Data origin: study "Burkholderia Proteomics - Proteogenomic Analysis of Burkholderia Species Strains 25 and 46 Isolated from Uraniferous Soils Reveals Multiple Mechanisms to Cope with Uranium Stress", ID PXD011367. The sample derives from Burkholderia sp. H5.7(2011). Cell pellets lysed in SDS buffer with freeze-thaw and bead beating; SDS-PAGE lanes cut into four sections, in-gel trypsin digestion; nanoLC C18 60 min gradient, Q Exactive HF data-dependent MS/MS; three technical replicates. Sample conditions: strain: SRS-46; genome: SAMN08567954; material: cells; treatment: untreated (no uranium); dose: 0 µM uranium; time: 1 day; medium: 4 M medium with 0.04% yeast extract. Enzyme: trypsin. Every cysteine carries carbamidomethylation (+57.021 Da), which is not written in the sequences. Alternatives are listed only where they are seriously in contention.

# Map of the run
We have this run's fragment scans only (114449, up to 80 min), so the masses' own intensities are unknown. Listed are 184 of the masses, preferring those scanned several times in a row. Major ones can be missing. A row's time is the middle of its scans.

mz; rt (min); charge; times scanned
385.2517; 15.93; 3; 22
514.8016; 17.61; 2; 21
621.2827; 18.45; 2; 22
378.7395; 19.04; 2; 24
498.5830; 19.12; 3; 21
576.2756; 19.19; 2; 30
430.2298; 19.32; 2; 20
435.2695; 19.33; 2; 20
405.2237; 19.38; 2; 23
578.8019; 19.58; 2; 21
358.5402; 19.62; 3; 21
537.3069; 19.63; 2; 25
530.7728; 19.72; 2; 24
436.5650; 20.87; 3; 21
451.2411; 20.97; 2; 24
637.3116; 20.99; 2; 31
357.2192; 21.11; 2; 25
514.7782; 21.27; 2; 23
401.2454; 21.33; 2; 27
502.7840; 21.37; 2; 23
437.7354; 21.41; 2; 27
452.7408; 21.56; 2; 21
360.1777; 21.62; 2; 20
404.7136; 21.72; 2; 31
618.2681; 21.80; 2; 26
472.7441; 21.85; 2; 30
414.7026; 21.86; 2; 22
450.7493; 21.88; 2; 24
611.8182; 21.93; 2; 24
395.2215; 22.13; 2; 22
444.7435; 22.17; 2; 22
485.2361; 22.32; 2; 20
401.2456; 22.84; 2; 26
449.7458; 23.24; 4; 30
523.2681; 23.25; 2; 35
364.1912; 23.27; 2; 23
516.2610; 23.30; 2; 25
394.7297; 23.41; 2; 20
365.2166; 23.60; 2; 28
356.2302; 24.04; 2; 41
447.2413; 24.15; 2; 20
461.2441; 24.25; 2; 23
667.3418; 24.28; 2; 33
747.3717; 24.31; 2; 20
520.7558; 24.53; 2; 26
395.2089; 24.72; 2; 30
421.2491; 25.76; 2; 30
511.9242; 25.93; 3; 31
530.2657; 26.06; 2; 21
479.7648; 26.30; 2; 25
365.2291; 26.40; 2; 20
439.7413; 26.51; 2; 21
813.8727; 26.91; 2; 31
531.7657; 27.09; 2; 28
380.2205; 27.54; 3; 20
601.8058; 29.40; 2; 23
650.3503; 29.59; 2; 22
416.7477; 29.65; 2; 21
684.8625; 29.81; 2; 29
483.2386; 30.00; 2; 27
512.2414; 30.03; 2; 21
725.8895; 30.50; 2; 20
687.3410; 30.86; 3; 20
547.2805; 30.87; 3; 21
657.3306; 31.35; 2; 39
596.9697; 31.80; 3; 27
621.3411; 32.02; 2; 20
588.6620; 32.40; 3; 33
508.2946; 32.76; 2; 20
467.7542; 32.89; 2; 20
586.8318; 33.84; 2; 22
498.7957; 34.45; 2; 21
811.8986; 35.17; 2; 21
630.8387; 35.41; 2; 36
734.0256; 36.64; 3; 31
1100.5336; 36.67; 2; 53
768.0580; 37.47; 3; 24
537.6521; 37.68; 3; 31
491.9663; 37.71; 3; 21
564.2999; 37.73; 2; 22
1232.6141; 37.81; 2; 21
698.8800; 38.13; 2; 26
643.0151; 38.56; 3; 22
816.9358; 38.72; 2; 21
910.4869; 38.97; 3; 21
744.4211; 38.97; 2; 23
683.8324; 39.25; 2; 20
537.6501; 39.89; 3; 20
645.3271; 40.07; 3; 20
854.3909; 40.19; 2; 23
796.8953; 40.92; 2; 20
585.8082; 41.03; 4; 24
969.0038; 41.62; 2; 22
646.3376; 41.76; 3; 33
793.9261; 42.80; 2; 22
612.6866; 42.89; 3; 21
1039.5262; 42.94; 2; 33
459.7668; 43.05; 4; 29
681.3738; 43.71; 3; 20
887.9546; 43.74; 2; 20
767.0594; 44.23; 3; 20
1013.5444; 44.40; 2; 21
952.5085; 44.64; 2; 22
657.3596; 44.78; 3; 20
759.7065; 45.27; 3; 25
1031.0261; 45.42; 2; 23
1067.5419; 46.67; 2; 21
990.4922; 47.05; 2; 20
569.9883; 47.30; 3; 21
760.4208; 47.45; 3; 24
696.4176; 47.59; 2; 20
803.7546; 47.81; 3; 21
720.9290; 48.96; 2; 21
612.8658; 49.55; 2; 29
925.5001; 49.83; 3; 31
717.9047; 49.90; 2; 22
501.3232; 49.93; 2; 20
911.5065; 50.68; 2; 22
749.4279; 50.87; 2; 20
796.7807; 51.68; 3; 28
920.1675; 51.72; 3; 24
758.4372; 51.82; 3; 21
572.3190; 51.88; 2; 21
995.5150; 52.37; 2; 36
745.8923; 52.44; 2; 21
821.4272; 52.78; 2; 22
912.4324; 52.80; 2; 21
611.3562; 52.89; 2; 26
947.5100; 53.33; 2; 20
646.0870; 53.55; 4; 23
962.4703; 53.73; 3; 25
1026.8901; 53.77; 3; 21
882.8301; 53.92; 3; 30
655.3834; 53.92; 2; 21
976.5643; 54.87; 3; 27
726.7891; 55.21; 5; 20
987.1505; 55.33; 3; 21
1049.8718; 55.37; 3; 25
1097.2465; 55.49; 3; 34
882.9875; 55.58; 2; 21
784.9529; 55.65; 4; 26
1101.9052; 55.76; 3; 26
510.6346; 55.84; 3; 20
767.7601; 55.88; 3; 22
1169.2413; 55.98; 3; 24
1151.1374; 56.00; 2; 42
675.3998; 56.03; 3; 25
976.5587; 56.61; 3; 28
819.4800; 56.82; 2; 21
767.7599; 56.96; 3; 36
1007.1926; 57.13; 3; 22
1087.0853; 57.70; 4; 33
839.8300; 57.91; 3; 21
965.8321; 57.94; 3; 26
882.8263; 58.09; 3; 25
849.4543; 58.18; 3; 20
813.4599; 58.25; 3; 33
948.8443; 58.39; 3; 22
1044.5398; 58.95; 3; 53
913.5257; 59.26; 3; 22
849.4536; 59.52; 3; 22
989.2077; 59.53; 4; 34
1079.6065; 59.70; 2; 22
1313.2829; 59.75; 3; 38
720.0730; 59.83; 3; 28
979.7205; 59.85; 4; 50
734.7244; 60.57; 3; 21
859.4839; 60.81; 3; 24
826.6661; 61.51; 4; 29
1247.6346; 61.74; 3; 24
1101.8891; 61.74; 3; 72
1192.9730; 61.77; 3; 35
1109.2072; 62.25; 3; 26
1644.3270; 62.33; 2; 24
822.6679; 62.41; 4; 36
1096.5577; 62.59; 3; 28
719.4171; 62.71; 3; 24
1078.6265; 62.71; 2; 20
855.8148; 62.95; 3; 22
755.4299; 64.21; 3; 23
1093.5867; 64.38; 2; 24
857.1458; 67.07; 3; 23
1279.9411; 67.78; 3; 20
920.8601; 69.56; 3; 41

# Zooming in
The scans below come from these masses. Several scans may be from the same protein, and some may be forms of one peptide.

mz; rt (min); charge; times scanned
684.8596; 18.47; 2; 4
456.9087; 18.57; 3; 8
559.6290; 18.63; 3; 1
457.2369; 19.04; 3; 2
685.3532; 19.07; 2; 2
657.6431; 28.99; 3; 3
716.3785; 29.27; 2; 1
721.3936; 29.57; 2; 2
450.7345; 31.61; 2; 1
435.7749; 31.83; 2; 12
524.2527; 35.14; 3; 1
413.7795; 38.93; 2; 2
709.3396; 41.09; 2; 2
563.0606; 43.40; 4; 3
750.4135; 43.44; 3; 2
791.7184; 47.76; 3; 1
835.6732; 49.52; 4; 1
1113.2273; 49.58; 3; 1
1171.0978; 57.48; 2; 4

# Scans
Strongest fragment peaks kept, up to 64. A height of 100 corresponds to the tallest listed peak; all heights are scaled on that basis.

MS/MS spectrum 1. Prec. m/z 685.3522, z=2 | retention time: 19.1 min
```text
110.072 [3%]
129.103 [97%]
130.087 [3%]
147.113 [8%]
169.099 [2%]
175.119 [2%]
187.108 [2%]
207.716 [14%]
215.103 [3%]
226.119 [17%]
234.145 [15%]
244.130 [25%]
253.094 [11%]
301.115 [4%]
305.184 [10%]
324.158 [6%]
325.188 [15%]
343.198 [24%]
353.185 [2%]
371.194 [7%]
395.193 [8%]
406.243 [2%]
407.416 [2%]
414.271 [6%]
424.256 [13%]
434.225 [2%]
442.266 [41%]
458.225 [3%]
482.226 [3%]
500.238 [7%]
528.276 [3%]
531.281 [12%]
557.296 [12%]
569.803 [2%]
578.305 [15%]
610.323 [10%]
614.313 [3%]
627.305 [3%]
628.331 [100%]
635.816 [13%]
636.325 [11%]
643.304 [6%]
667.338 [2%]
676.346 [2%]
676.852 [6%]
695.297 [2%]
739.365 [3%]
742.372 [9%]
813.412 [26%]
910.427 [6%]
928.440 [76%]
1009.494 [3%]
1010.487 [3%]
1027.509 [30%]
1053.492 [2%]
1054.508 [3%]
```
Candidate: VDKVN(deam)GQPPEASK, 0.99
Source protein: Transcription termination factor Rho (rho, A0A081V4G5, Burkholderia cepacia)
Ion assignments: 147.113 (y1), 234.145 (y2), 305.184 (y3), 434.225 (y4), 531.281 (y5), 628.331 (y6), 813.412 (y8), 928.440 (y9), 1027.509 (y10), 578.305 (y11^2), 635.816 (y12^2), 215.103 (b2), 343.198 (b3), 442.266 (b4), 557.296 (b5), 614.313 (b6), 742.372 (b7), 129.103 (y1-H2O), 130.087 (y1-NH3), 610.323 (y6-H2O), 739.365 (y7-NH3), 910.427 (y9-H2O), 1009.494 (y10-H2O), 1010.487 (y10-NH3), 627.305 (y12-NH3^2), 325.188 (b3-H2O), 424.256 (b4-H2O), 187.108 (a2), 414.271 (a4), 676.346 (precursor-H2O^2), 226.119 (internal-QP), 244.130 (internal-DK), 301.115 (internal-N(deam)GQ), 324.158 (internal-PPE), 395.193 (internal-PPEA), 458.225 (internal-DKVN(deam)), 482.226 (internal-PPEAS)

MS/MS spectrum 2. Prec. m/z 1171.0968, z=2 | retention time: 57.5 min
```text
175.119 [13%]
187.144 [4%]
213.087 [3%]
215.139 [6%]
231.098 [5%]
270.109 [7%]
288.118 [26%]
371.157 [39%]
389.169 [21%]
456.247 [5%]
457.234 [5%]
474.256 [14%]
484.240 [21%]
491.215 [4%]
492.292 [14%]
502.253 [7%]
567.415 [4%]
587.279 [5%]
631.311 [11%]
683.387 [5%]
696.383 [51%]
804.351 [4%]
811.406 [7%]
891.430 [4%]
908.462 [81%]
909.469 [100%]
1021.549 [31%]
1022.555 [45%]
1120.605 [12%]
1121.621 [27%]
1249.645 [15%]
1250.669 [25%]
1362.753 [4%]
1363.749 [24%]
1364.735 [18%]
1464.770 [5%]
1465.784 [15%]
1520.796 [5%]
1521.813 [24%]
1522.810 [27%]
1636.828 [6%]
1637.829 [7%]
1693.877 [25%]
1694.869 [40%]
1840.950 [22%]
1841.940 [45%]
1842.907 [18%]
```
Candidate: TGETIFGDGTLEVLPDGFGFLR, 0.99
Source protein: Transcription termination factor Rho (rho, A0A081V4G5, Burkholderia cepacia)
Ion assignments: 175.119 (y1), 492.292 (y4), 696.383 (y6), 811.406 (y7), 908.462 (y8), 1021.549 (y9), 1120.605 (y10), 1249.645 (y11), 1362.753 (y12), 1520.796 (y14), 288.118 (b3), 389.169 (b4), 502.253 (b5), 891.430 (y8-NH3), 270.109 (b3-H2O), 371.157 (b4-H2O), 484.240 (b5-H2O), 631.311 (b6-H2O), 474.256 (a5), 187.144 (internal-TI-CO), 213.087 (internal-PD), 215.139 (internal-TI), 231.098 (internal-ET)

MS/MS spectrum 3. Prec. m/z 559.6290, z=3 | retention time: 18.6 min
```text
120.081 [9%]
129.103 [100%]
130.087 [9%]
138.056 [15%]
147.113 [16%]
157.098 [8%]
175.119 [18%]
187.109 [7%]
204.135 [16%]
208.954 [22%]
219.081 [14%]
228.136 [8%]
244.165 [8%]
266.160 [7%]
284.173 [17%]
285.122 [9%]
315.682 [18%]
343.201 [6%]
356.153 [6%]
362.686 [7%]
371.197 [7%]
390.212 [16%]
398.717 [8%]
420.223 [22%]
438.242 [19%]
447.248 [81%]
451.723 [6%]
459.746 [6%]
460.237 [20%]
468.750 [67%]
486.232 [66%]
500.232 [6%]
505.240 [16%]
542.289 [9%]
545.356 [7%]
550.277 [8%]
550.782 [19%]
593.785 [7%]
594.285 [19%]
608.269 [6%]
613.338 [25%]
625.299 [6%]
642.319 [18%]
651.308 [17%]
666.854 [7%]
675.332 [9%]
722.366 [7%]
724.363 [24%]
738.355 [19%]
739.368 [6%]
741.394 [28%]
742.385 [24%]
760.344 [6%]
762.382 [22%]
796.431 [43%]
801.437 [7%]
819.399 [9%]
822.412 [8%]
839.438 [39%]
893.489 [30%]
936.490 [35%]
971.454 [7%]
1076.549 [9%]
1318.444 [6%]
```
Candidate: VDKVNGQPPEASK(carb)HK, 0.85; else another sequence or form, 0.15
Source protein: Transcription termination factor Rho (rho, A0A081V4G5, Burkholderia cepacia)
Ion assignments: 147.113 (y1), 284.173 (y2), 742.385 (y6), 839.438 (y7), 420.223 (y7^2), 936.490 (y8), 468.750 (y8^2), 343.201 (b3), 613.338 (b6), 741.394 (b7), 371.197 (b7^2), 129.103 (y1-H2O), 130.087 (y1-NH3), 266.160 (y2-H2O), 438.242 (y3-NH3), 822.412 (y7-NH3), 460.237 (y8-NH3^2), 724.363 (b7-NH3), 362.686 (b7-NH3^2), 187.109 (a2)

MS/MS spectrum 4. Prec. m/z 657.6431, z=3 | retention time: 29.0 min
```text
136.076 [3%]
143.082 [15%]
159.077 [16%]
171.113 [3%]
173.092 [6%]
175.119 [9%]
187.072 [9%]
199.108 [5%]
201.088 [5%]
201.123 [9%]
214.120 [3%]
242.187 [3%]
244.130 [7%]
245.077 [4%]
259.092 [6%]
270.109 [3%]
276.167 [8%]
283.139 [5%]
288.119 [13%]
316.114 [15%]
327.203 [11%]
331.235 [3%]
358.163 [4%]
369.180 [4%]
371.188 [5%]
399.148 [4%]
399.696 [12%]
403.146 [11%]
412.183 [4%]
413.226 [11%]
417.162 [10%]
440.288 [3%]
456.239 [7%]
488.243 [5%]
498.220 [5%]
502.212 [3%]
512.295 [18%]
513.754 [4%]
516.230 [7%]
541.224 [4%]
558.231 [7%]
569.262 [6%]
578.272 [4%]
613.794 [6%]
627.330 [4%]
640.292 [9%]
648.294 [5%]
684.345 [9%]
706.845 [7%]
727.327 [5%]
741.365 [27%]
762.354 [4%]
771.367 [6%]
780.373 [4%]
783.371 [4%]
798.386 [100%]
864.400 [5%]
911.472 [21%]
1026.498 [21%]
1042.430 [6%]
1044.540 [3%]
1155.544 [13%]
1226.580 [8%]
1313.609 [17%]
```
Candidate: AATGEEVSAEDLGGGDVHTR, 0.99
Source protein: Methylcrotonoyl-CoA carboxylase (BW685_30925, A0A1R1J2L6, Burkholderia ubonensis)
Ion assignments: 175.119 (y1), 276.167 (y2), 413.226 (y3), 512.295 (y4), 684.345 (y6), 741.365 (y7), 371.188 (y7^2), 798.386 (y8), 399.696 (y8^2), 911.472 (y9), 456.239 (y9^2), 1026.498 (y10), 513.754 (y10^2), 1155.544 (y11), 578.272 (y11^2), 1226.580 (y12), 613.794 (y12^2), 1313.609 (y13), 706.845 (y14^2), 771.367 (y15^2), 864.400 (y17^2), 143.082 (b2), 244.130 (b3), 780.373 (y8-H2O), 762.354 (y15-H2O^2), 283.139 (b4-H2O), 412.183 (b5-H2O), 541.224 (b6-H2O), 640.292 (b7-H2O), 727.327 (b8-H2O), 1042.430 (b11-H2O), 159.077 (internal-TG), 171.113 (internal-LG), 173.092 (internal-AT), 187.072 (internal-GE), 201.088 (internal-AE), 245.077 (internal-ED), 259.092 (internal-EE), 270.109 (internal-TGE-H2O), 288.119 (internal-TGE), 316.114 (internal-GEE), 358.163 (internal-EEV), 403.146 (internal-SAED), 417.162 (internal-TGEE)

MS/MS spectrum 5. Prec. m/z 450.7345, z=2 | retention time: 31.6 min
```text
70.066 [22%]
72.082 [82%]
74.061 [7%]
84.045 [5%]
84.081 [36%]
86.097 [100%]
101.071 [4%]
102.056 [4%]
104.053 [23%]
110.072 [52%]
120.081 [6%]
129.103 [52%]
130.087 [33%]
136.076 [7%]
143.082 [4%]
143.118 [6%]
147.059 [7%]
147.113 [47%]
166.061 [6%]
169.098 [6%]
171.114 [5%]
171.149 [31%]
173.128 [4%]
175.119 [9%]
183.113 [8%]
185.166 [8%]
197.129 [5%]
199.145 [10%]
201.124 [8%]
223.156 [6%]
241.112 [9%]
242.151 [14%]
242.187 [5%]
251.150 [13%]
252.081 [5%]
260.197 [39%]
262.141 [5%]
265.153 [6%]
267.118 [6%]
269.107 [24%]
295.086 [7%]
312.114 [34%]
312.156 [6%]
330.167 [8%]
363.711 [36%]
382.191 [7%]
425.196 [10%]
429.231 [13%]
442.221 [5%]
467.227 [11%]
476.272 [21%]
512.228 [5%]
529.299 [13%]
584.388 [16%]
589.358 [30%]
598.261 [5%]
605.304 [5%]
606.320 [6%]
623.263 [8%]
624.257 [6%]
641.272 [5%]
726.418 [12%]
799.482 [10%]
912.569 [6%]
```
Candidate: (carb)-MHLSELK, 0.85; else another sequence or form, 0.15
Source protein: Transcription termination factor Rho (rho, A0A081V4G5, Burkholderia cepacia)
Ion assignments: 147.113 (y1), 260.197 (y2), 476.272 (y4), 589.358 (y5), 726.418 (y6), 363.711 (y6^2), 312.114 (b2), 425.196 (b3), 512.228 (b4), 641.272 (b5), 129.103 (y1-H2O), 130.087 (y1-NH3), 242.187 (y2-H2O), 623.263 (b5-H2O), 147.059 (a1), 442.221 (precursor-NH3^2), 173.128 (internal-LS-CO), 183.113 (internal-LS-H2O), 201.124 (internal-LS), 223.156 (internal-HL-CO), 251.150 (internal-HL), 312.156 (internal-LSE-H2O), 330.167 (internal-LSE), 467.227 (internal-HLSE), 84.045 (E-H2O immonium), 84.081 (K-NH3 immonium), 86.097 (L/I immonium), 102.056 (E immonium), 104.053 (M immonium), 110.072 (H immonium)

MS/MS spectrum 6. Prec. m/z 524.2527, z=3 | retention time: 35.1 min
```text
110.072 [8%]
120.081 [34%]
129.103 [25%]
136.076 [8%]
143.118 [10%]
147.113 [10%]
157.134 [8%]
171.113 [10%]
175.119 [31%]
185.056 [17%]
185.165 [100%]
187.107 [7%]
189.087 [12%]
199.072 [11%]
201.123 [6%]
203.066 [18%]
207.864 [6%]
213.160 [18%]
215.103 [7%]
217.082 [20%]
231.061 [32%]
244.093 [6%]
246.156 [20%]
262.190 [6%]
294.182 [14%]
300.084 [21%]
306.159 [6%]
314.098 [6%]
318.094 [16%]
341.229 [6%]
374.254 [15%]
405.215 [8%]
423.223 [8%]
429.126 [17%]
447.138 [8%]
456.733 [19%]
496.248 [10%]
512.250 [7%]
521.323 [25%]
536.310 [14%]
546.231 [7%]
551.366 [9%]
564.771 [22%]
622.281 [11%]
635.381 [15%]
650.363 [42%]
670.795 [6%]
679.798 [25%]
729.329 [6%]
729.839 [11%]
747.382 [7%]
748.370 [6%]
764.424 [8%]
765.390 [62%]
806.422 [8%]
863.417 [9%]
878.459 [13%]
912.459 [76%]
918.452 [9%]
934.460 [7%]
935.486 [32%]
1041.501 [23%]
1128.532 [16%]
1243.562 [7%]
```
Candidate: IVDDSEFDEFKAR, 0.99
Source protein: Methylcrotonoyl-CoA carboxylase (BW685_30925, A0A1R1J2L6, Burkholderia ubonensis)
Ion assignments: 175.119 (y1), 246.156 (y2), 374.254 (y3), 521.323 (y4), 650.363 (y5), 765.390 (y6), 912.459 (y7), 456.733 (y7^2), 1041.501 (y8), 1128.532 (y9), 564.771 (y9^2), 1243.562 (y10), 622.281 (y10^2), 679.798 (y11^2), 729.329 (y12^2), 213.160 (b2), 747.382 (y6-H2O), 748.370 (y6-NH3), 512.250 (y8-H2O^2), 670.795 (y11-H2O^2), 185.165 (a2), 185.056 (internal-DS-H2O), 187.107 (internal-VD-CO), 189.087 (internal-SE-CO), 199.072 (internal-SE-H2O), 203.066 (internal-DS), 215.103 (internal-VD), 217.082 (internal-SE), 231.061 (internal-DD), 300.084 (internal-DDS-H2O), 318.094 (internal-DDS), 405.215 (internal-EFK), 447.138 (internal-DDSE), 120.081 (F immonium)

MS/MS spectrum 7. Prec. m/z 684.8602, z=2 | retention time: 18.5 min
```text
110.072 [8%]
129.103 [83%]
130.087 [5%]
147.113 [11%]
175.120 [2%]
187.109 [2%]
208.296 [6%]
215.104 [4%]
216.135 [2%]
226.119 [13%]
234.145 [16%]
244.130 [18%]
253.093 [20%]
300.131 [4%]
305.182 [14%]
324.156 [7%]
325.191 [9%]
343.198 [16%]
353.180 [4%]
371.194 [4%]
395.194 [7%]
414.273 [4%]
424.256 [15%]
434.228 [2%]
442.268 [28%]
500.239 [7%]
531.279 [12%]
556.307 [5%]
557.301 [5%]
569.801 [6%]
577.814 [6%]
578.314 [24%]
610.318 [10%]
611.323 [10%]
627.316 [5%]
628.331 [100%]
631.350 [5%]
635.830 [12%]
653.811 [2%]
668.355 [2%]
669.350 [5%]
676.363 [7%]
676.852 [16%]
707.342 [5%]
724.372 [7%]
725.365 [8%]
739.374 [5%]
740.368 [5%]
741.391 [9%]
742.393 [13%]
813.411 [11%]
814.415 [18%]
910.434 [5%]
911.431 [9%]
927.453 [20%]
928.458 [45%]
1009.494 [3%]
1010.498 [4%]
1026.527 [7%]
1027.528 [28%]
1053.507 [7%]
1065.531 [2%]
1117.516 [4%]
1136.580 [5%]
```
Relative to scan 1, this peptide measures about 0.98 Da lighter. Recurring here: that scan's b4, y1, y2, y3, y4, y5, y6 and y8. Shifted by that mass, divided by the ion's charge: scan 1's b5 to 556.307, b7 to 741.391, y9 to 927.453, y10 to 1026.527, y11^2 to 577.814.
Candidate: VDKVNGQPPEASK, 0.99
Source protein: Transcription termination factor Rho (rho, A0A081V4G5, Burkholderia cepacia)
Ion assignments: 147.113 (y1), 234.145 (y2), 305.182 (y3), 434.228 (y4), 531.279 (y5), 628.331 (y6), 813.411 (y8), 927.453 (y9), 1026.527 (y10), 577.814 (y11^2), 215.104 (b2), 343.198 (b3), 442.268 (b4), 556.307 (b5), 741.391 (b7), 129.103 (y1-H2O), 130.087 (y1-NH3), 216.135 (y2-H2O), 610.318 (y6-H2O), 910.434 (y9-NH3), 1009.494 (y10-NH3), 325.191 (b3-H2O), 424.256 (b4-H2O), 187.109 (a2), 414.273 (a4), 226.119 (internal-QP), 244.130 (internal-DK), 300.131 (internal-NGQ), 324.156 (internal-PPE), 395.194 (internal-PPEA)

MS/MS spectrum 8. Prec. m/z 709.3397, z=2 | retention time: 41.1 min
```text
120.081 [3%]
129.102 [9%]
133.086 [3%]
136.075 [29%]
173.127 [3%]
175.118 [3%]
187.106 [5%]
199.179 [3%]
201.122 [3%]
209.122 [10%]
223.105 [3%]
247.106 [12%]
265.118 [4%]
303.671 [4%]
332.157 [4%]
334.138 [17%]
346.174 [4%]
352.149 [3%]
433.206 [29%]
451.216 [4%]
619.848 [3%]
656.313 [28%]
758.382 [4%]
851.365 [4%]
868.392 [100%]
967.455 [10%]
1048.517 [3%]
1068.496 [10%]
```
Candidate: VSYTVPDYFNGR, 0.99
Source protein: Alpha-2-macroglobulin (WI38_01880, A0A102LGV5, Burkholderia ubonensis)
Ion assignments: 175.118 (y1), 656.313 (y5), 868.392 (y7), 967.455 (y8), 1068.496 (y9), 187.106 (b2), 451.216 (b4), 851.365 (y7-NH3), 332.157 (b3-H2O), 433.206 (b4-H2O), 173.127 (internal-TV-CO), 201.122 (internal-TV), 247.106 (internal-YT-H2O), 265.118 (internal-YT), 334.138 (internal-SYT-H2O), 352.149 (internal-SYT), 120.081 (F immonium), 136.075 (Y immonium)

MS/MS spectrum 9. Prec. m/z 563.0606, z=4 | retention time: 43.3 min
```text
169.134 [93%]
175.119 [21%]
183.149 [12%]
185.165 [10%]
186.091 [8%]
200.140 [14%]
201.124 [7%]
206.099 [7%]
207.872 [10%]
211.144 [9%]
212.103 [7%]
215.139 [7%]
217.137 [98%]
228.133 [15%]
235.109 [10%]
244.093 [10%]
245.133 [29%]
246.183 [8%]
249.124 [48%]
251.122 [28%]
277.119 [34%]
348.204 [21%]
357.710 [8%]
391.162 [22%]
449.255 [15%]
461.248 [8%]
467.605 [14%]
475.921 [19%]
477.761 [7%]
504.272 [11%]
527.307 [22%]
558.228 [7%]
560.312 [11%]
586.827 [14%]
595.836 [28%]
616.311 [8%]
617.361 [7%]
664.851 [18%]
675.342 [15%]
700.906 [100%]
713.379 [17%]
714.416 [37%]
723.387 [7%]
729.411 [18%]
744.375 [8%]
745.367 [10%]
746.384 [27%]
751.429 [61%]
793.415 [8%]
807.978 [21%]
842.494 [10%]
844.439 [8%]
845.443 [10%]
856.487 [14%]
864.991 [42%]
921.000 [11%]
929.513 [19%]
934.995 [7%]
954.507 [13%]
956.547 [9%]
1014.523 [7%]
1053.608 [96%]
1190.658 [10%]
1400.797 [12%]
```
Candidate: IMFENLTPLHPNKPLSLER, 0.99
Source protein: Transcription termination factor Rho (rho, A0A081V4G5, Burkholderia cepacia)
Ion assignments: 175.119 (y1), 504.272 (y4), 617.361 (y5), 714.416 (y6), 357.710 (y6^2), 956.547 (y8), 1053.608 (y9), 527.307 (y9^2), 1190.658 (y10), 595.836 (y10^2), 1400.797 (y12), 700.906 (y12^2), 467.605 (y12^3), 751.429 (y13^2), 807.978 (y14^2), 864.991 (y15^2), 929.513 (y16^2), 245.133 (b2), 586.827 (y10-H2O^2), 856.487 (y15-NH3^2), 921.000 (y16-NH3^2), 217.137 (a2), 183.149 (internal-PL-CO), 200.140 (internal-NL-CO), 201.124 (internal-LS), 211.144 (internal-PL), 212.103 (internal-PN), 215.139 (internal-LT), 228.133 (internal-NL), 244.093 (internal-EN), 249.124 (internal-FE-CO), 277.119 (internal-FE), 348.204 (internal-PLH), 391.162 (internal-FEN)

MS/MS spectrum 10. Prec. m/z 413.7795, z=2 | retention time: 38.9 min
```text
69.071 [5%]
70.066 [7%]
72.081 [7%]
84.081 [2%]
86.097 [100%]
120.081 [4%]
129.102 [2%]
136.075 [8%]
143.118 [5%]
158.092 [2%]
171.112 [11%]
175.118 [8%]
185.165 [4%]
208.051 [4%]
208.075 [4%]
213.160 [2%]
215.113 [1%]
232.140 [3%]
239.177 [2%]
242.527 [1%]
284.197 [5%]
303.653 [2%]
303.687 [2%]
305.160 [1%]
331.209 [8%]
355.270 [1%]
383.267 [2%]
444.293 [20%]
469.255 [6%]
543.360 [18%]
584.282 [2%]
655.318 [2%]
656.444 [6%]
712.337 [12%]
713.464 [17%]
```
Candidate: IGLVLVGR, 0.99
Source protein: Alpha-2-macroglobulin (WI38_01880, A0A102LGV5, Burkholderia ubonensis)
Ion assignments: 175.118 (y1), 232.140 (y2), 331.209 (y3), 444.293 (y4), 543.360 (y5), 656.444 (y6), 713.464 (y7), 171.112 (b2), 284.197 (b3), 383.267 (b4), 158.092 (y1-NH3), 215.113 (y2-NH3), 143.118 (a2), 355.270 (a4), 185.165 (internal-LV-CO), 213.160 (internal-LV), 72.081 (V immonium), 86.097 (L/I immonium)
Likely co-fragmented peptide: IGADFFR [z=2] - 469.255 (y3), 584.282 (y4), 655.318 (y5), 712.337 (y6)

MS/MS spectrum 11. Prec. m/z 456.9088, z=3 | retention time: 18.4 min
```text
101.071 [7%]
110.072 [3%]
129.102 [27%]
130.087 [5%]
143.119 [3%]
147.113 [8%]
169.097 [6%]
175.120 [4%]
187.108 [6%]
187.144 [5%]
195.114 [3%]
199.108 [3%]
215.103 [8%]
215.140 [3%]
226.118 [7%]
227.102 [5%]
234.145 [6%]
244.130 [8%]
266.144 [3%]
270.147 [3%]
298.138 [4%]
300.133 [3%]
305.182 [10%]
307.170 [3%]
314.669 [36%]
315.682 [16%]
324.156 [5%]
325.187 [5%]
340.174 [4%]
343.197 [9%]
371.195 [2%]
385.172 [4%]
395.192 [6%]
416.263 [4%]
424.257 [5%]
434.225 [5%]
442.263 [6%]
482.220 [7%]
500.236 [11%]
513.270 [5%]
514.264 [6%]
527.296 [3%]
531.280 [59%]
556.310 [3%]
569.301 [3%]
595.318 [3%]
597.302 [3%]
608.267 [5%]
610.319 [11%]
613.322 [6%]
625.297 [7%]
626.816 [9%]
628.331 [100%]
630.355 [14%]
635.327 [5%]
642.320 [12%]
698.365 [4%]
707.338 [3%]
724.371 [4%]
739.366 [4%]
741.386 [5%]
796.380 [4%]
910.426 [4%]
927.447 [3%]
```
Same neutral mass as scan 7, at another charge and at about the same time. Shared peaks include scan 7's b7, y1, y2, y3, y4, y5, y6 and y9.
Candidate: VDKVNGQPPEASK, 0.99
Source protein: Transcription termination factor Rho (rho, A0A081V4G5, Burkholderia cepacia)
Ion assignments: 147.113 (y1), 234.145 (y2), 305.182 (y3), 434.225 (y4), 531.280 (y5), 266.144 (y5^2), 628.331 (y6), 314.669 (y6^2), 927.447 (y9), 635.327 (y12^2), 215.103 (b2), 343.197 (b3), 442.263 (b4), 556.310 (b5), 307.170 (b6^2), 741.386 (b7), 371.195 (b7^2), 129.102 (y1-H2O), 130.087 (y1-NH3), 513.270 (y5-H2O), 610.319 (y6-H2O), 739.366 (y7-NH3), 796.380 (y8-NH3), 910.426 (y9-NH3), 569.301 (y11-NH3^2), 626.816 (y12-NH3^2), 325.187 (b3-H2O), 424.257 (b4-H2O), 270.147 (b5-NH3^2), 595.318 (b6-H2O), 724.371 (b7-NH3), 187.108 (a2), 195.114 (internal-PP), 199.108 (internal-PE-CO), 226.118 (internal-QP), 227.102 (internal-PE), 244.130 (internal-DK), 298.138 (internal-PEA), 300.133 (internal-NGQ), 324.156 (internal-PPE), 385.172 (internal-PEAS), 395.192 (internal-PPEA), 101.071 (Q immonium)

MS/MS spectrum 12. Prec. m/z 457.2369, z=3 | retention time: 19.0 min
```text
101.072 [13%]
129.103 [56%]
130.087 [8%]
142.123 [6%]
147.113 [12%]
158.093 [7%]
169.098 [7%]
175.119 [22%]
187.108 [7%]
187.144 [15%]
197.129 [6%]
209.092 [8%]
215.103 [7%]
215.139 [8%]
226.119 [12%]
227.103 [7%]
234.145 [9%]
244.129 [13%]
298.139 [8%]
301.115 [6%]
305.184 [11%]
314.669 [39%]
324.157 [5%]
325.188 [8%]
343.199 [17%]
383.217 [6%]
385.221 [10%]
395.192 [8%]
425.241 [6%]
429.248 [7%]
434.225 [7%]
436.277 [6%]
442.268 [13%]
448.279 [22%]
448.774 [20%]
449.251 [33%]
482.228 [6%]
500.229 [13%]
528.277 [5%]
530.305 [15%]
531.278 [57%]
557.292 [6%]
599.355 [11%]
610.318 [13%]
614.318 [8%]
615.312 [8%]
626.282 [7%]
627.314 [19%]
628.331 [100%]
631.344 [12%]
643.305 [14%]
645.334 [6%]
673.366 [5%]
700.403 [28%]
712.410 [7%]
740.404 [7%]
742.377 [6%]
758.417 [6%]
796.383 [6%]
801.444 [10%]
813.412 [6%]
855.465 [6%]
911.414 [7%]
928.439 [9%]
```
Same neutral mass as scan 1, at another charge and at about the same time. Shared peaks include that scan's y1, y2, y3, y4, y5, y6, y8 and y9.
Candidate: VDKVN(deam)GQPPEASK, 0.99
Source protein: Transcription termination factor Rho (rho, A0A081V4G5, Burkholderia cepacia)
Ion assignments: 147.113 (y1), 234.145 (y2), 305.184 (y3), 434.225 (y4), 531.278 (y5), 628.331 (y6), 314.669 (y6^2), 813.412 (y8), 928.439 (y9), 215.103 (b2), 343.199 (b3), 442.268 (b4), 557.292 (b5), 614.318 (b6), 742.377 (b7), 129.103 (y1-H2O), 130.087 (y1-NH3), 610.318 (y6-H2O), 796.383 (y8-NH3), 911.414 (y9-NH3), 325.188 (b3-H2O), 425.241 (b4-NH3), 187.108 (a2), 209.092 (internal-PE-H2O), 226.119 (internal-QP), 227.103 (internal-PE), 244.129 (internal-DK), 298.139 (internal-PEA), 301.115 (internal-N(deam)GQ), 324.157 (internal-PPE), 395.192 (internal-PPEA), 482.228 (internal-PPEAS), 101.072 (Q immonium)

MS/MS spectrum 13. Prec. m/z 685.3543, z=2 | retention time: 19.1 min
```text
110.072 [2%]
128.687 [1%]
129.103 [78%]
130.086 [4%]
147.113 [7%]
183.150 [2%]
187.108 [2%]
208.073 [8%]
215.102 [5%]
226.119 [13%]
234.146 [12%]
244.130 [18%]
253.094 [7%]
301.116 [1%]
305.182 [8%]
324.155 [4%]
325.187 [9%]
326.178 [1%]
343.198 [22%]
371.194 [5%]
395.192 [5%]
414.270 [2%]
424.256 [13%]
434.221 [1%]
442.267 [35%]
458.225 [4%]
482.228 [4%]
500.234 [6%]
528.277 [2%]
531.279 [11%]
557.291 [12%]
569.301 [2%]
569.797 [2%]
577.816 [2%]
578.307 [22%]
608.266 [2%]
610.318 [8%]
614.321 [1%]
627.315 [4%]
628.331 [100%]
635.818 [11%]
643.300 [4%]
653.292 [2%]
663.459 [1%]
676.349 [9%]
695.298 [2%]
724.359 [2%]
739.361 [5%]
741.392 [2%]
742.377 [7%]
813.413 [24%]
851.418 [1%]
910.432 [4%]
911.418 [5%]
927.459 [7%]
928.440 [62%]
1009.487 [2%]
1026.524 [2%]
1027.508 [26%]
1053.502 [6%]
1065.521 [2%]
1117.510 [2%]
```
The same precursor as scan 1 and at about the same time. Recurring here: scan 1's y4, y5, y6, y8, y9, y10, y11^2 and y12^2.
Candidate: VDKVN(deam)GQPPEASK, 0.99
Source protein: Transcription termination factor Rho (rho, A0A081V4G5, Burkholderia cepacia)
Ion assignments: 147.113 (y1), 234.146 (y2), 305.182 (y3), 434.221 (y4), 531.279 (y5), 628.331 (y6), 813.413 (y8), 928.440 (y9), 1027.508 (y10), 578.307 (y11^2), 635.818 (y12^2), 215.102 (b2), 343.198 (b3), 442.267 (b4), 557.291 (b5), 614.321 (b6), 742.377 (b7), 1065.521 (b10), 129.103 (y1-H2O), 130.086 (y1-NH3), 610.318 (y6-H2O), 739.361 (y7-NH3), 910.432 (y9-H2O), 911.418 (y9-NH3), 1009.487 (y10-H2O), 569.301 (y11-H2O^2), 569.797 (y11-NH3^2), 325.187 (b3-H2O), 424.256 (b4-H2O), 724.359 (b7-H2O), 187.108 (a2), 414.270 (a4), 676.349 (precursor-H2O^2), 226.119 (internal-QP), 244.130 (internal-DK), 301.116 (internal-N(deam)GQ), 324.155 (internal-PPE), 395.192 (internal-PPEA), 458.225 (internal-DKVN(deam)), 482.228 (internal-PPEAS)

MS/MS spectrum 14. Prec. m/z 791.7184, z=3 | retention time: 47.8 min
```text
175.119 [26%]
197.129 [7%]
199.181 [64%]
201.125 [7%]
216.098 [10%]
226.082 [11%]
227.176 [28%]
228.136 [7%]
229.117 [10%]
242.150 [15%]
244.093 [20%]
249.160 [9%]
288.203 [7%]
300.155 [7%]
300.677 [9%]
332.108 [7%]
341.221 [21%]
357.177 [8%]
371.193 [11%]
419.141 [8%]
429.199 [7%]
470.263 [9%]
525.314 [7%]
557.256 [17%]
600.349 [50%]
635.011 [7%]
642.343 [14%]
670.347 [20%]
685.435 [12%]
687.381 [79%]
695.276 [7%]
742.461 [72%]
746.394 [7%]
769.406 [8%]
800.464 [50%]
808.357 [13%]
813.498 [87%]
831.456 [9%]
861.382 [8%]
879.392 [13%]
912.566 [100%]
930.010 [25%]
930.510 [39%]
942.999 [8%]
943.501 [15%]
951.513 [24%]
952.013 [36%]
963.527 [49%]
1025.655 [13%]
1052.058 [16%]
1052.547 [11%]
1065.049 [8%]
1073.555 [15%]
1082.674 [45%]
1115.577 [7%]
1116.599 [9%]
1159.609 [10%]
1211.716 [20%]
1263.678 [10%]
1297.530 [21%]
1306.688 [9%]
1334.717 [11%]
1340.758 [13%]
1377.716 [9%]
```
Candidate: SPEMSYLASTDDIYISPSQIR, 0.99
Source protein: Transcription termination factor Rho (rho, A0A081V4G5, Burkholderia cepacia)
Ion assignments: 175.119 (y1), 288.203 (y2), 600.349 (y5), 300.677 (y5^2), 687.381 (y6), 800.464 (y7), 963.527 (y8), 695.276 (b6), 808.357 (b7), 879.392 (b8), 1297.530 (b12), 670.347 (y6-NH3), 861.382 (b8-H2O), 332.108 (internal-TDD), 419.141 (internal-STDD)

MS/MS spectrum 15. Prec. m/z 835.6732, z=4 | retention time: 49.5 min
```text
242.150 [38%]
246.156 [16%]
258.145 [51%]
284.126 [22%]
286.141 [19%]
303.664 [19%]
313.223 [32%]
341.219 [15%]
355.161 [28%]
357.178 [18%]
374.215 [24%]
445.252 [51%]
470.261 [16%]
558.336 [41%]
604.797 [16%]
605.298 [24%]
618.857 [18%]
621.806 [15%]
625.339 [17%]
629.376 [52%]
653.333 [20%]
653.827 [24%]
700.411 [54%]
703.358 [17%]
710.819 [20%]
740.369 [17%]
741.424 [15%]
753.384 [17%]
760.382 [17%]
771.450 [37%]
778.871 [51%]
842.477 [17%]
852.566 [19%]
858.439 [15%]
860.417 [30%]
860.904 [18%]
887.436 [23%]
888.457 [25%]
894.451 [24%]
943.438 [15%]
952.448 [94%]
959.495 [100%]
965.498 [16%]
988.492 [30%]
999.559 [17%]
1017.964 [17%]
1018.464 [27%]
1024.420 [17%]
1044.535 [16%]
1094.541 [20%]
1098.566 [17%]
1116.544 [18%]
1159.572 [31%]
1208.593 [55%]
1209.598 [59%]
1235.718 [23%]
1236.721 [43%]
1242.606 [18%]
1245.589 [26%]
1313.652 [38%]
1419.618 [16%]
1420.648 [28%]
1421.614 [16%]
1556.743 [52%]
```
Candidate: AASLREPYAPGEAPEAELLNVDSDAAAAIAAQR selected as M+2, 0.50; else AASLREPYAPGEAPEAELLN(deam)VDSDAAAAIAAQR selected as M+1, 0.40
Source protein: GCN5 family acetyltransferase (WJ33_02355, A0A103RUE4, Burkholderia ubonensis)
Ion assignments (top candidate): 374.215 (y3), 445.252 (y4), 558.336 (y5), 629.376 (y6), 700.411 (y7), 771.450 (y8), 842.477 (y9), 1044.535 (y11), 1159.572 (y12), 888.457 (b8), 959.495 (b9), 1242.606 (b12), 621.806 (b12^2), 1313.652 (b13), 284.126 (internal-PGE), 341.219 (internal-LLN), 355.161 (internal-APGE), 470.261 (internal-ELLN)

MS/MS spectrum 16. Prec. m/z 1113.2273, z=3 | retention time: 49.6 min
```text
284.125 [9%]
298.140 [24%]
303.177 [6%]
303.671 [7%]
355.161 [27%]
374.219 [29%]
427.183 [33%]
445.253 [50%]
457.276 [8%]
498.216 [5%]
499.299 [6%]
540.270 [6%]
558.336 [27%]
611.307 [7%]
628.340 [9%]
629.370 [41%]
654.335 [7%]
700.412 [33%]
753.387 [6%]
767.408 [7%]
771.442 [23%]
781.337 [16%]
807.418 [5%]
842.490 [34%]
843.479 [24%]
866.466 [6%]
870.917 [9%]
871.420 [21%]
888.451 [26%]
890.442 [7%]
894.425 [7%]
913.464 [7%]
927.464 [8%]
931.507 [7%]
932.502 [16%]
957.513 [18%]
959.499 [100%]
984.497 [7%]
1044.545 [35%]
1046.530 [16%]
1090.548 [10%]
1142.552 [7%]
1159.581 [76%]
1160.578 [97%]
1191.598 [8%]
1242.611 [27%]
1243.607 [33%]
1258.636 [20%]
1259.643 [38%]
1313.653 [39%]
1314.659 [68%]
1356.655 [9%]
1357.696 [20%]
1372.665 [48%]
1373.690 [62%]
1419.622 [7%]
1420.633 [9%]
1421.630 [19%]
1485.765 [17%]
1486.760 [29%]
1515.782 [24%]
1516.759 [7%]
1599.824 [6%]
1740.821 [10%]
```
Candidate: AASLREPYAPGEAPEAELLNVDSDAAAAIAAQR, 0.99
Source protein: GCN5 family acetyltransferase (WJ33_02355, A0A103RUE4, Burkholderia ubonensis)
Ion assignments: 303.177 (y2), 374.219 (y3), 445.253 (y4), 558.336 (y5), 629.370 (y6), 700.412 (y7), 771.442 (y8), 842.490 (y9), 957.513 (y10), 1044.545 (y11), 1159.581 (y12), 1258.636 (y13), 1372.665 (y14), 1485.765 (y15), 499.299 (b5), 628.340 (b6), 888.451 (b8), 959.499 (b9), 1242.611 (b12), 1313.653 (b13), 1142.552 (y12-NH3), 611.307 (b6-NH3), 871.420 (b8-NH3), 931.507 (a9), 284.125 (internal-PGE), 298.140 (internal-EAP), 355.161 (internal-APGE), 427.183 (internal-EAPE), 540.270 (internal-PEAEL), 1160.578 (y12+i), 1243.607 (b12+i), 1486.760 (y15+i)

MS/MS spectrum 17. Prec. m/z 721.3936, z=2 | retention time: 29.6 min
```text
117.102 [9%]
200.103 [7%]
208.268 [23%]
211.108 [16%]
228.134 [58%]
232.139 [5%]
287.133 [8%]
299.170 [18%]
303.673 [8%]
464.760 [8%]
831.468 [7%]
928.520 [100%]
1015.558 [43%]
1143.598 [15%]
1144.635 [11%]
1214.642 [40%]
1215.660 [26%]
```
Candidate: VQAQSPGGATLTVGR, 0.90
Source protein: Alpha-2-macroglobulin (WI38_01880, A0A102LGV5, Burkholderia ubonensis)
Ion assignments: 232.139 (y2), 831.468 (y9), 928.520 (y10), 464.760 (y10^2), 1015.558 (y11), 1143.598 (y12), 1214.642 (y13), 228.134 (b2), 299.170 (b3), 211.108 (b2-NH3), 200.103 (internal-QA), 287.133 (internal-AQS)

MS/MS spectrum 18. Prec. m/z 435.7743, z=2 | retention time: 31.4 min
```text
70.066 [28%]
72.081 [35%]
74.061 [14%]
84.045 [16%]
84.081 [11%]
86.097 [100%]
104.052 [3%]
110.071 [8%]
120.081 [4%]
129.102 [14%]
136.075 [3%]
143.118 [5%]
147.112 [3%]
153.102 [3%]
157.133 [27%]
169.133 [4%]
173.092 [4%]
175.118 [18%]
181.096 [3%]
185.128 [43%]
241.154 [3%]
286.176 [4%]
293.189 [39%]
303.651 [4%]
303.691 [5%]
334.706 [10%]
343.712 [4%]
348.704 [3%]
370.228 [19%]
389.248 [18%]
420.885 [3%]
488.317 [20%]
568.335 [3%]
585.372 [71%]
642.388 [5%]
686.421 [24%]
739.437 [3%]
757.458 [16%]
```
Candidate: LATPVTLR, 0.99
Source protein: Methylcrotonoyl-CoA carboxylase (BW685_30925, A0A1R1J2L6, Burkholderia ubonensis)
Ion assignments: 175.118 (y1), 389.248 (y3), 488.317 (y4), 585.372 (y5), 293.189 (y5^2), 686.421 (y6), 343.712 (y6^2), 757.458 (y7), 185.128 (b2), 286.176 (b3), 334.706 (y6-H2O^2), 739.437 (y7-H2O), 370.228 (y7-H2O^2), 157.133 (a2), 173.092 (internal-AT), 70.066 (P immonium), 72.081 (V immonium), 74.061 (T immonium), 86.097 (L/I immonium)

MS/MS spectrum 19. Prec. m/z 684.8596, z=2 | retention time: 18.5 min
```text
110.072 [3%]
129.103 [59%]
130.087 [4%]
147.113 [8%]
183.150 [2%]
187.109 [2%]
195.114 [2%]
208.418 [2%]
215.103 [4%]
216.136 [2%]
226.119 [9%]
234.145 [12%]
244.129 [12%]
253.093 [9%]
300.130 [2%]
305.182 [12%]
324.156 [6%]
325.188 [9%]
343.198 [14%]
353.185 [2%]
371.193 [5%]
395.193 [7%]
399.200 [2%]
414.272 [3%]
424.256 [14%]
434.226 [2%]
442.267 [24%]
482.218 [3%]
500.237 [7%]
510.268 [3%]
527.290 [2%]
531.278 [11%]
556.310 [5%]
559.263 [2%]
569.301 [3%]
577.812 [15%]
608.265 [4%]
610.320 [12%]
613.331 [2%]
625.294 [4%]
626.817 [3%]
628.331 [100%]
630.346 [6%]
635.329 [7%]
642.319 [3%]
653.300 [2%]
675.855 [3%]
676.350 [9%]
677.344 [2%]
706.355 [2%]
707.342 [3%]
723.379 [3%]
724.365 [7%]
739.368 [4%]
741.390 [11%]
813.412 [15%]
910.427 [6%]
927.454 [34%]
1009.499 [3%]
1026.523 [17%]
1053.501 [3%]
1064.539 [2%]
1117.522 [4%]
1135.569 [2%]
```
The same neutral mass as scan 11, at another charge and at about the same time. Recurring here: that scan's y1, y2, y3, y4, y5, y6, y9 and y12^2.
Candidate: VDKVNGQPPEASK, 0.99
Source protein: Transcription termination factor Rho (rho, A0A081V4G5, Burkholderia cepacia)
Ion assignments: 147.113 (y1), 234.145 (y2), 305.182 (y3), 434.226 (y4), 531.278 (y5), 628.331 (y6), 813.412 (y8), 927.454 (y9), 1026.523 (y10), 577.812 (y11^2), 635.329 (y12^2), 215.103 (b2), 343.198 (b3), 442.267 (b4), 556.310 (b5), 613.331 (b6), 741.390 (b7), 1064.539 (b10), 1135.569 (b11), 129.103 (y1-H2O), 130.087 (y1-NH3), 216.136 (y2-H2O), 610.320 (y6-H2O), 739.368 (y7-NH3), 910.427 (y9-NH3), 1009.499 (y10-NH3), 569.301 (y11-NH3^2), 626.817 (y12-NH3^2), 325.188 (b3-H2O), 424.256 (b4-H2O), 723.379 (b7-H2O), 724.365 (b7-NH3), 187.109 (a2), 414.272 (a4), 675.855 (precursor-H2O^2), 676.350 (precursor-NH3^2), 195.114 (internal-PP), 226.119 (internal-QP), 244.129 (internal-DK), 300.130 (internal-NGQ), 324.156 (internal-PPE), 395.193 (internal-PPEA), 399.200 (internal-VNGQ)

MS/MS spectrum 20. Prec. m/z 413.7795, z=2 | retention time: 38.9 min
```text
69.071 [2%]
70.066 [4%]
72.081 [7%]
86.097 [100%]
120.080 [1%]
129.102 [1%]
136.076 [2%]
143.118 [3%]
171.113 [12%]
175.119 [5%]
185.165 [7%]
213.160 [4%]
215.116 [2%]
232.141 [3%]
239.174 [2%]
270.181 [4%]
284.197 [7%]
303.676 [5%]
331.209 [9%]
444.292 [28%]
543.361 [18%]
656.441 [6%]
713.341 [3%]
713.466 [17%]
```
Same precursor as scan 10 and at about the same time. Recurring here: that scan's b3, y1, y2, y3, y4, y5, y6 and y7.
Candidate: IGLVLVGR, 0.99
Source protein: Alpha-2-macroglobulin (WI38_01880, A0A102LGV5, Burkholderia ubonensis)
Ion assignments: 175.119 (y1), 232.141 (y2), 331.209 (y3), 444.292 (y4), 543.361 (y5), 656.441 (y6), 713.466 (y7), 171.113 (b2), 284.197 (b3), 215.116 (y2-NH3), 143.118 (a2), 185.165 (internal-LV-CO), 213.160 (internal-LV), 270.181 (internal-GLV), 72.081 (V immonium), 86.097 (L/I immonium)

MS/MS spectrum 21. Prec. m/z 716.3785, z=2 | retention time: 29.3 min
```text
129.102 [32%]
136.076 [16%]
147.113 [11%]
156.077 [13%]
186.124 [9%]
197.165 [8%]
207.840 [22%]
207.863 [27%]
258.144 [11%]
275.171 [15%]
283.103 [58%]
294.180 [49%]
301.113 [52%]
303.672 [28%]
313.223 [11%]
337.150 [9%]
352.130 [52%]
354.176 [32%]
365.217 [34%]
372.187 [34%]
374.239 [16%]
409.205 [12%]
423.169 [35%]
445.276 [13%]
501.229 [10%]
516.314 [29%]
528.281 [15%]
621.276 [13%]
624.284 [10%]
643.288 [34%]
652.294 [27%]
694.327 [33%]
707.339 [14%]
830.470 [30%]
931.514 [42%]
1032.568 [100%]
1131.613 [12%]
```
Candidate: EGNVTTNSLAAVQK, 0.99
Source protein: Alpha-2-macroglobulin (WI38_01880, A0A102LGV5, Burkholderia ubonensis)
Ion assignments: 147.113 (y1), 275.171 (y2), 374.239 (y3), 445.276 (y4), 516.314 (y5), 830.470 (y8), 931.514 (y9), 1032.568 (y10), 301.113 (b3), 501.229 (b5), 129.102 (y1-H2O), 258.144 (y2-NH3), 283.103 (b3-H2O), 372.187 (internal-GNVT)

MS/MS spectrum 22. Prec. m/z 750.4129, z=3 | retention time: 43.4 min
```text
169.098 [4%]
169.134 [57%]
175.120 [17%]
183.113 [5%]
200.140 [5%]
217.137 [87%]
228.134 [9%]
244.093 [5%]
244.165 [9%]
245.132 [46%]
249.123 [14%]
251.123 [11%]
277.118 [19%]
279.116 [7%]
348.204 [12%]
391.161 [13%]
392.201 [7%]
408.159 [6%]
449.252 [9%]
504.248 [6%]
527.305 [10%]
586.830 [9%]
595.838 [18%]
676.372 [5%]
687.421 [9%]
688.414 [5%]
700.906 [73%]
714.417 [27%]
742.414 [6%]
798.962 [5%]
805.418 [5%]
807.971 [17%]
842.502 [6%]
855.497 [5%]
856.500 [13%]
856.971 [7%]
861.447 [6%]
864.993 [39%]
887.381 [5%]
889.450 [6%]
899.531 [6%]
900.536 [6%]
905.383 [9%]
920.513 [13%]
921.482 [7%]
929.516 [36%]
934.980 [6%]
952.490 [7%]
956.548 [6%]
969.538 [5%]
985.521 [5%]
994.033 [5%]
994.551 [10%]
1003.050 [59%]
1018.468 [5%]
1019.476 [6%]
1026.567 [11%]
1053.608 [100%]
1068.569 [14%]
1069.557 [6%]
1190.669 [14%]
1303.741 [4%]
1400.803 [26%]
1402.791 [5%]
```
The same neutral mass as scan 9, in a different charge state and at about the same time. Shared peaks include scan 9's y9^2, y10, y10^2, y12, y12^2, y14^2, y15^2 and y16^2.
Candidate: IMFENLTPLHPNKPLSLER, 0.99
Source protein: Transcription termination factor Rho (rho, A0A081V4G5, Burkholderia cepacia)
Ion assignments: 175.120 (y1), 714.417 (y6), 956.548 (y8), 1053.608 (y9), 527.305 (y9^2), 1190.669 (y10), 595.838 (y10^2), 1303.741 (y11), 1400.803 (y12), 700.906 (y12^2), 807.971 (y14^2), 864.993 (y15^2), 929.516 (y16^2), 1003.050 (y17^2), 1068.569 (y18^2), 245.132 (b2), 392.201 (b3), 586.830 (y10-H2O^2), 798.962 (y14-H2O^2), 920.513 (y16-H2O^2), 217.137 (a2), 200.140 (internal-NL-CO), 228.134 (internal-NL), 244.093 (internal-EN), 249.123 (internal-FE-CO), 251.123 (internal-MF-CO), 277.118 (internal-FE), 279.116 (internal-MF), 348.204 (internal-PLH), 391.161 (internal-FEN), 408.159 (internal-MFE), 449.252 (internal-TPLH), 504.248 (internal-FENL)

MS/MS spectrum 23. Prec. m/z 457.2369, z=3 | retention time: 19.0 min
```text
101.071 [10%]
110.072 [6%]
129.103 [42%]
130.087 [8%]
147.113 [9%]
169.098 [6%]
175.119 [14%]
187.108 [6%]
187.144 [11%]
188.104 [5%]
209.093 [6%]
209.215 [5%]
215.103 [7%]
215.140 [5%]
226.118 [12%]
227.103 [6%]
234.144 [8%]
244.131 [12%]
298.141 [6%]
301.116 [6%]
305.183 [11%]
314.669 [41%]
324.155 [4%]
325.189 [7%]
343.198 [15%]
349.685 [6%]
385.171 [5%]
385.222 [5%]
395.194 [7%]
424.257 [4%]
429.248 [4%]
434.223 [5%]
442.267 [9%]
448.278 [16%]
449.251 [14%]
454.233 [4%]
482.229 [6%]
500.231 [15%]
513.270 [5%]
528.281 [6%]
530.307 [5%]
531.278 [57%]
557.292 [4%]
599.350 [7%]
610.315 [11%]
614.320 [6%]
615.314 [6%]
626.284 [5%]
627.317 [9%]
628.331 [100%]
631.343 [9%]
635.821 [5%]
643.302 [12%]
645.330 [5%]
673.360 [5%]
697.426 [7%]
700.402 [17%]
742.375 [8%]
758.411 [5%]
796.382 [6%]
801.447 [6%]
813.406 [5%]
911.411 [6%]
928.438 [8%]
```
Same precursor as scan 12 and at about the same time. Recurring here: scan 12's y2, y3, y4, y5, y6, y6^2, y8 and y9.
Candidate: VDKVN(deam)GQPPEASK, 0.98
Source protein: Transcription termination factor Rho (rho, A0A081V4G5, Burkholderia cepacia)
Ion assignments: 147.113 (y1), 234.144 (y2), 305.183 (y3), 434.223 (y4), 531.278 (y5), 628.331 (y6), 314.669 (y6^2), 813.406 (y8), 928.438 (y9), 635.821 (y12^2), 215.103 (b2), 343.198 (b3), 442.267 (b4), 557.292 (b5), 614.320 (b6), 742.375 (b7), 129.103 (y1-H2O), 130.087 (y1-NH3), 513.270 (y5-H2O), 610.315 (y6-H2O), 796.382 (y8-NH3), 911.411 (y9-NH3), 325.189 (b3-H2O), 424.257 (b4-H2O), 187.108 (a2), 209.093 (internal-PE-H2O), 226.118 (internal-QP), 227.103 (internal-PE), 244.131 (internal-DK), 298.141 (internal-PEA), 301.116 (internal-N(deam)GQ), 324.155 (internal-PPE), 385.171 (internal-PEAS), 395.194 (internal-PPEA), 482.229 (internal-PPEAS), 101.071 (Q immonium)

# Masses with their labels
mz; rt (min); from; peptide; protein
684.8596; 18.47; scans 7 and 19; VDKVNGQPPEASK; rho
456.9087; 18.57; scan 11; VDKVNGQPPEASK; rho
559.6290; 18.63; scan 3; VDKVNGQPPEASK(carb)HK; rho
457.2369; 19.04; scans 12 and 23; VDKVN(deam)GQPPEASK; rho
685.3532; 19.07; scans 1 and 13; VDKVN(deam)GQPPEASK; rho
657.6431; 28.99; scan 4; AATGEEVSAEDLGGGDVHTR; Methylcrotonoyl-CoA carboxylase (A0A1R1J2L6)
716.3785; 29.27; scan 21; EGNVTTNSLAAVQK; Alpha-2-macroglobulin (A0A102LGV5)
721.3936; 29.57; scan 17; VQAQSPGGATLTVGR; Alpha-2-macroglobulin (A0A102LGV5)
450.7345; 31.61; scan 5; (carb)-MHLSELK; rho
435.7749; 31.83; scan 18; LATPVTLR; Methylcrotonoyl-CoA carboxylase (A0A1R1J2L6)
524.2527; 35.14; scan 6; IVDDSEFDEFKAR; Methylcrotonoyl-CoA carboxylase (A0A1R1J2L6)
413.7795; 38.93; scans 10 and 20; IGLVLVGR; Alpha-2-macroglobulin (A0A102LGV5)
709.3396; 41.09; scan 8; VSYTVPDYFNGR; Alpha-2-macroglobulin (A0A102LGV5)
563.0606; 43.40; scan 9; IMFENLTPLHPNKPLSLER; rho
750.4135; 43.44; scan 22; IMFENLTPLHPNKPLSLER; rho
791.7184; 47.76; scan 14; SPEMSYLASTDDIYISPSQIR; rho
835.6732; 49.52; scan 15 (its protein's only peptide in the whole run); AASLREPYAPGEAPEAELLNVDSDAAAAIAAQR selected as M+2 (uncertain); GCN5 family acetyltransferase (A0A103RUE4) (rests on one peptide)
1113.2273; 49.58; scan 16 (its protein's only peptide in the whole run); AASLREPYAPGEAPEAELLNVDSDAAAAIAAQR; GCN5 family acetyltransferase (A0A103RUE4) (rests on one peptide)
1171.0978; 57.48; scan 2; TGETIFGDGTLEVLPDGFGFLR; rho

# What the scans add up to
- Scans 1, 2, 3, 5, 7, 9, 11, 12, 13, 14, 19, 22 and 23: 6 peptides of Transcription termination factor Rho (rho, A0A081V4G5, Burkholderia cepacia). These scans cover residues 1-7, 45-87 and 116-149 of its 420 residues.
- Scans 4, 6 and 18: 3 peptides of Methylcrotonoyl-CoA carboxylase (BW685_30925, A0A1R1J2L6, Burkholderia ubonensis). These scans cover residues 221-240, 270-277 and 310-322 of its 535 residues.
- Scans 8, 10, 17, 20 and 21: 4 peptides of Alpha-2-macroglobulin (WI38_01880, A0A102LGV5, Burkholderia ubonensis). These scans cover residues 233-240, 1303-1314, 1635-1648 and 1986-2000 of its 2002 residues.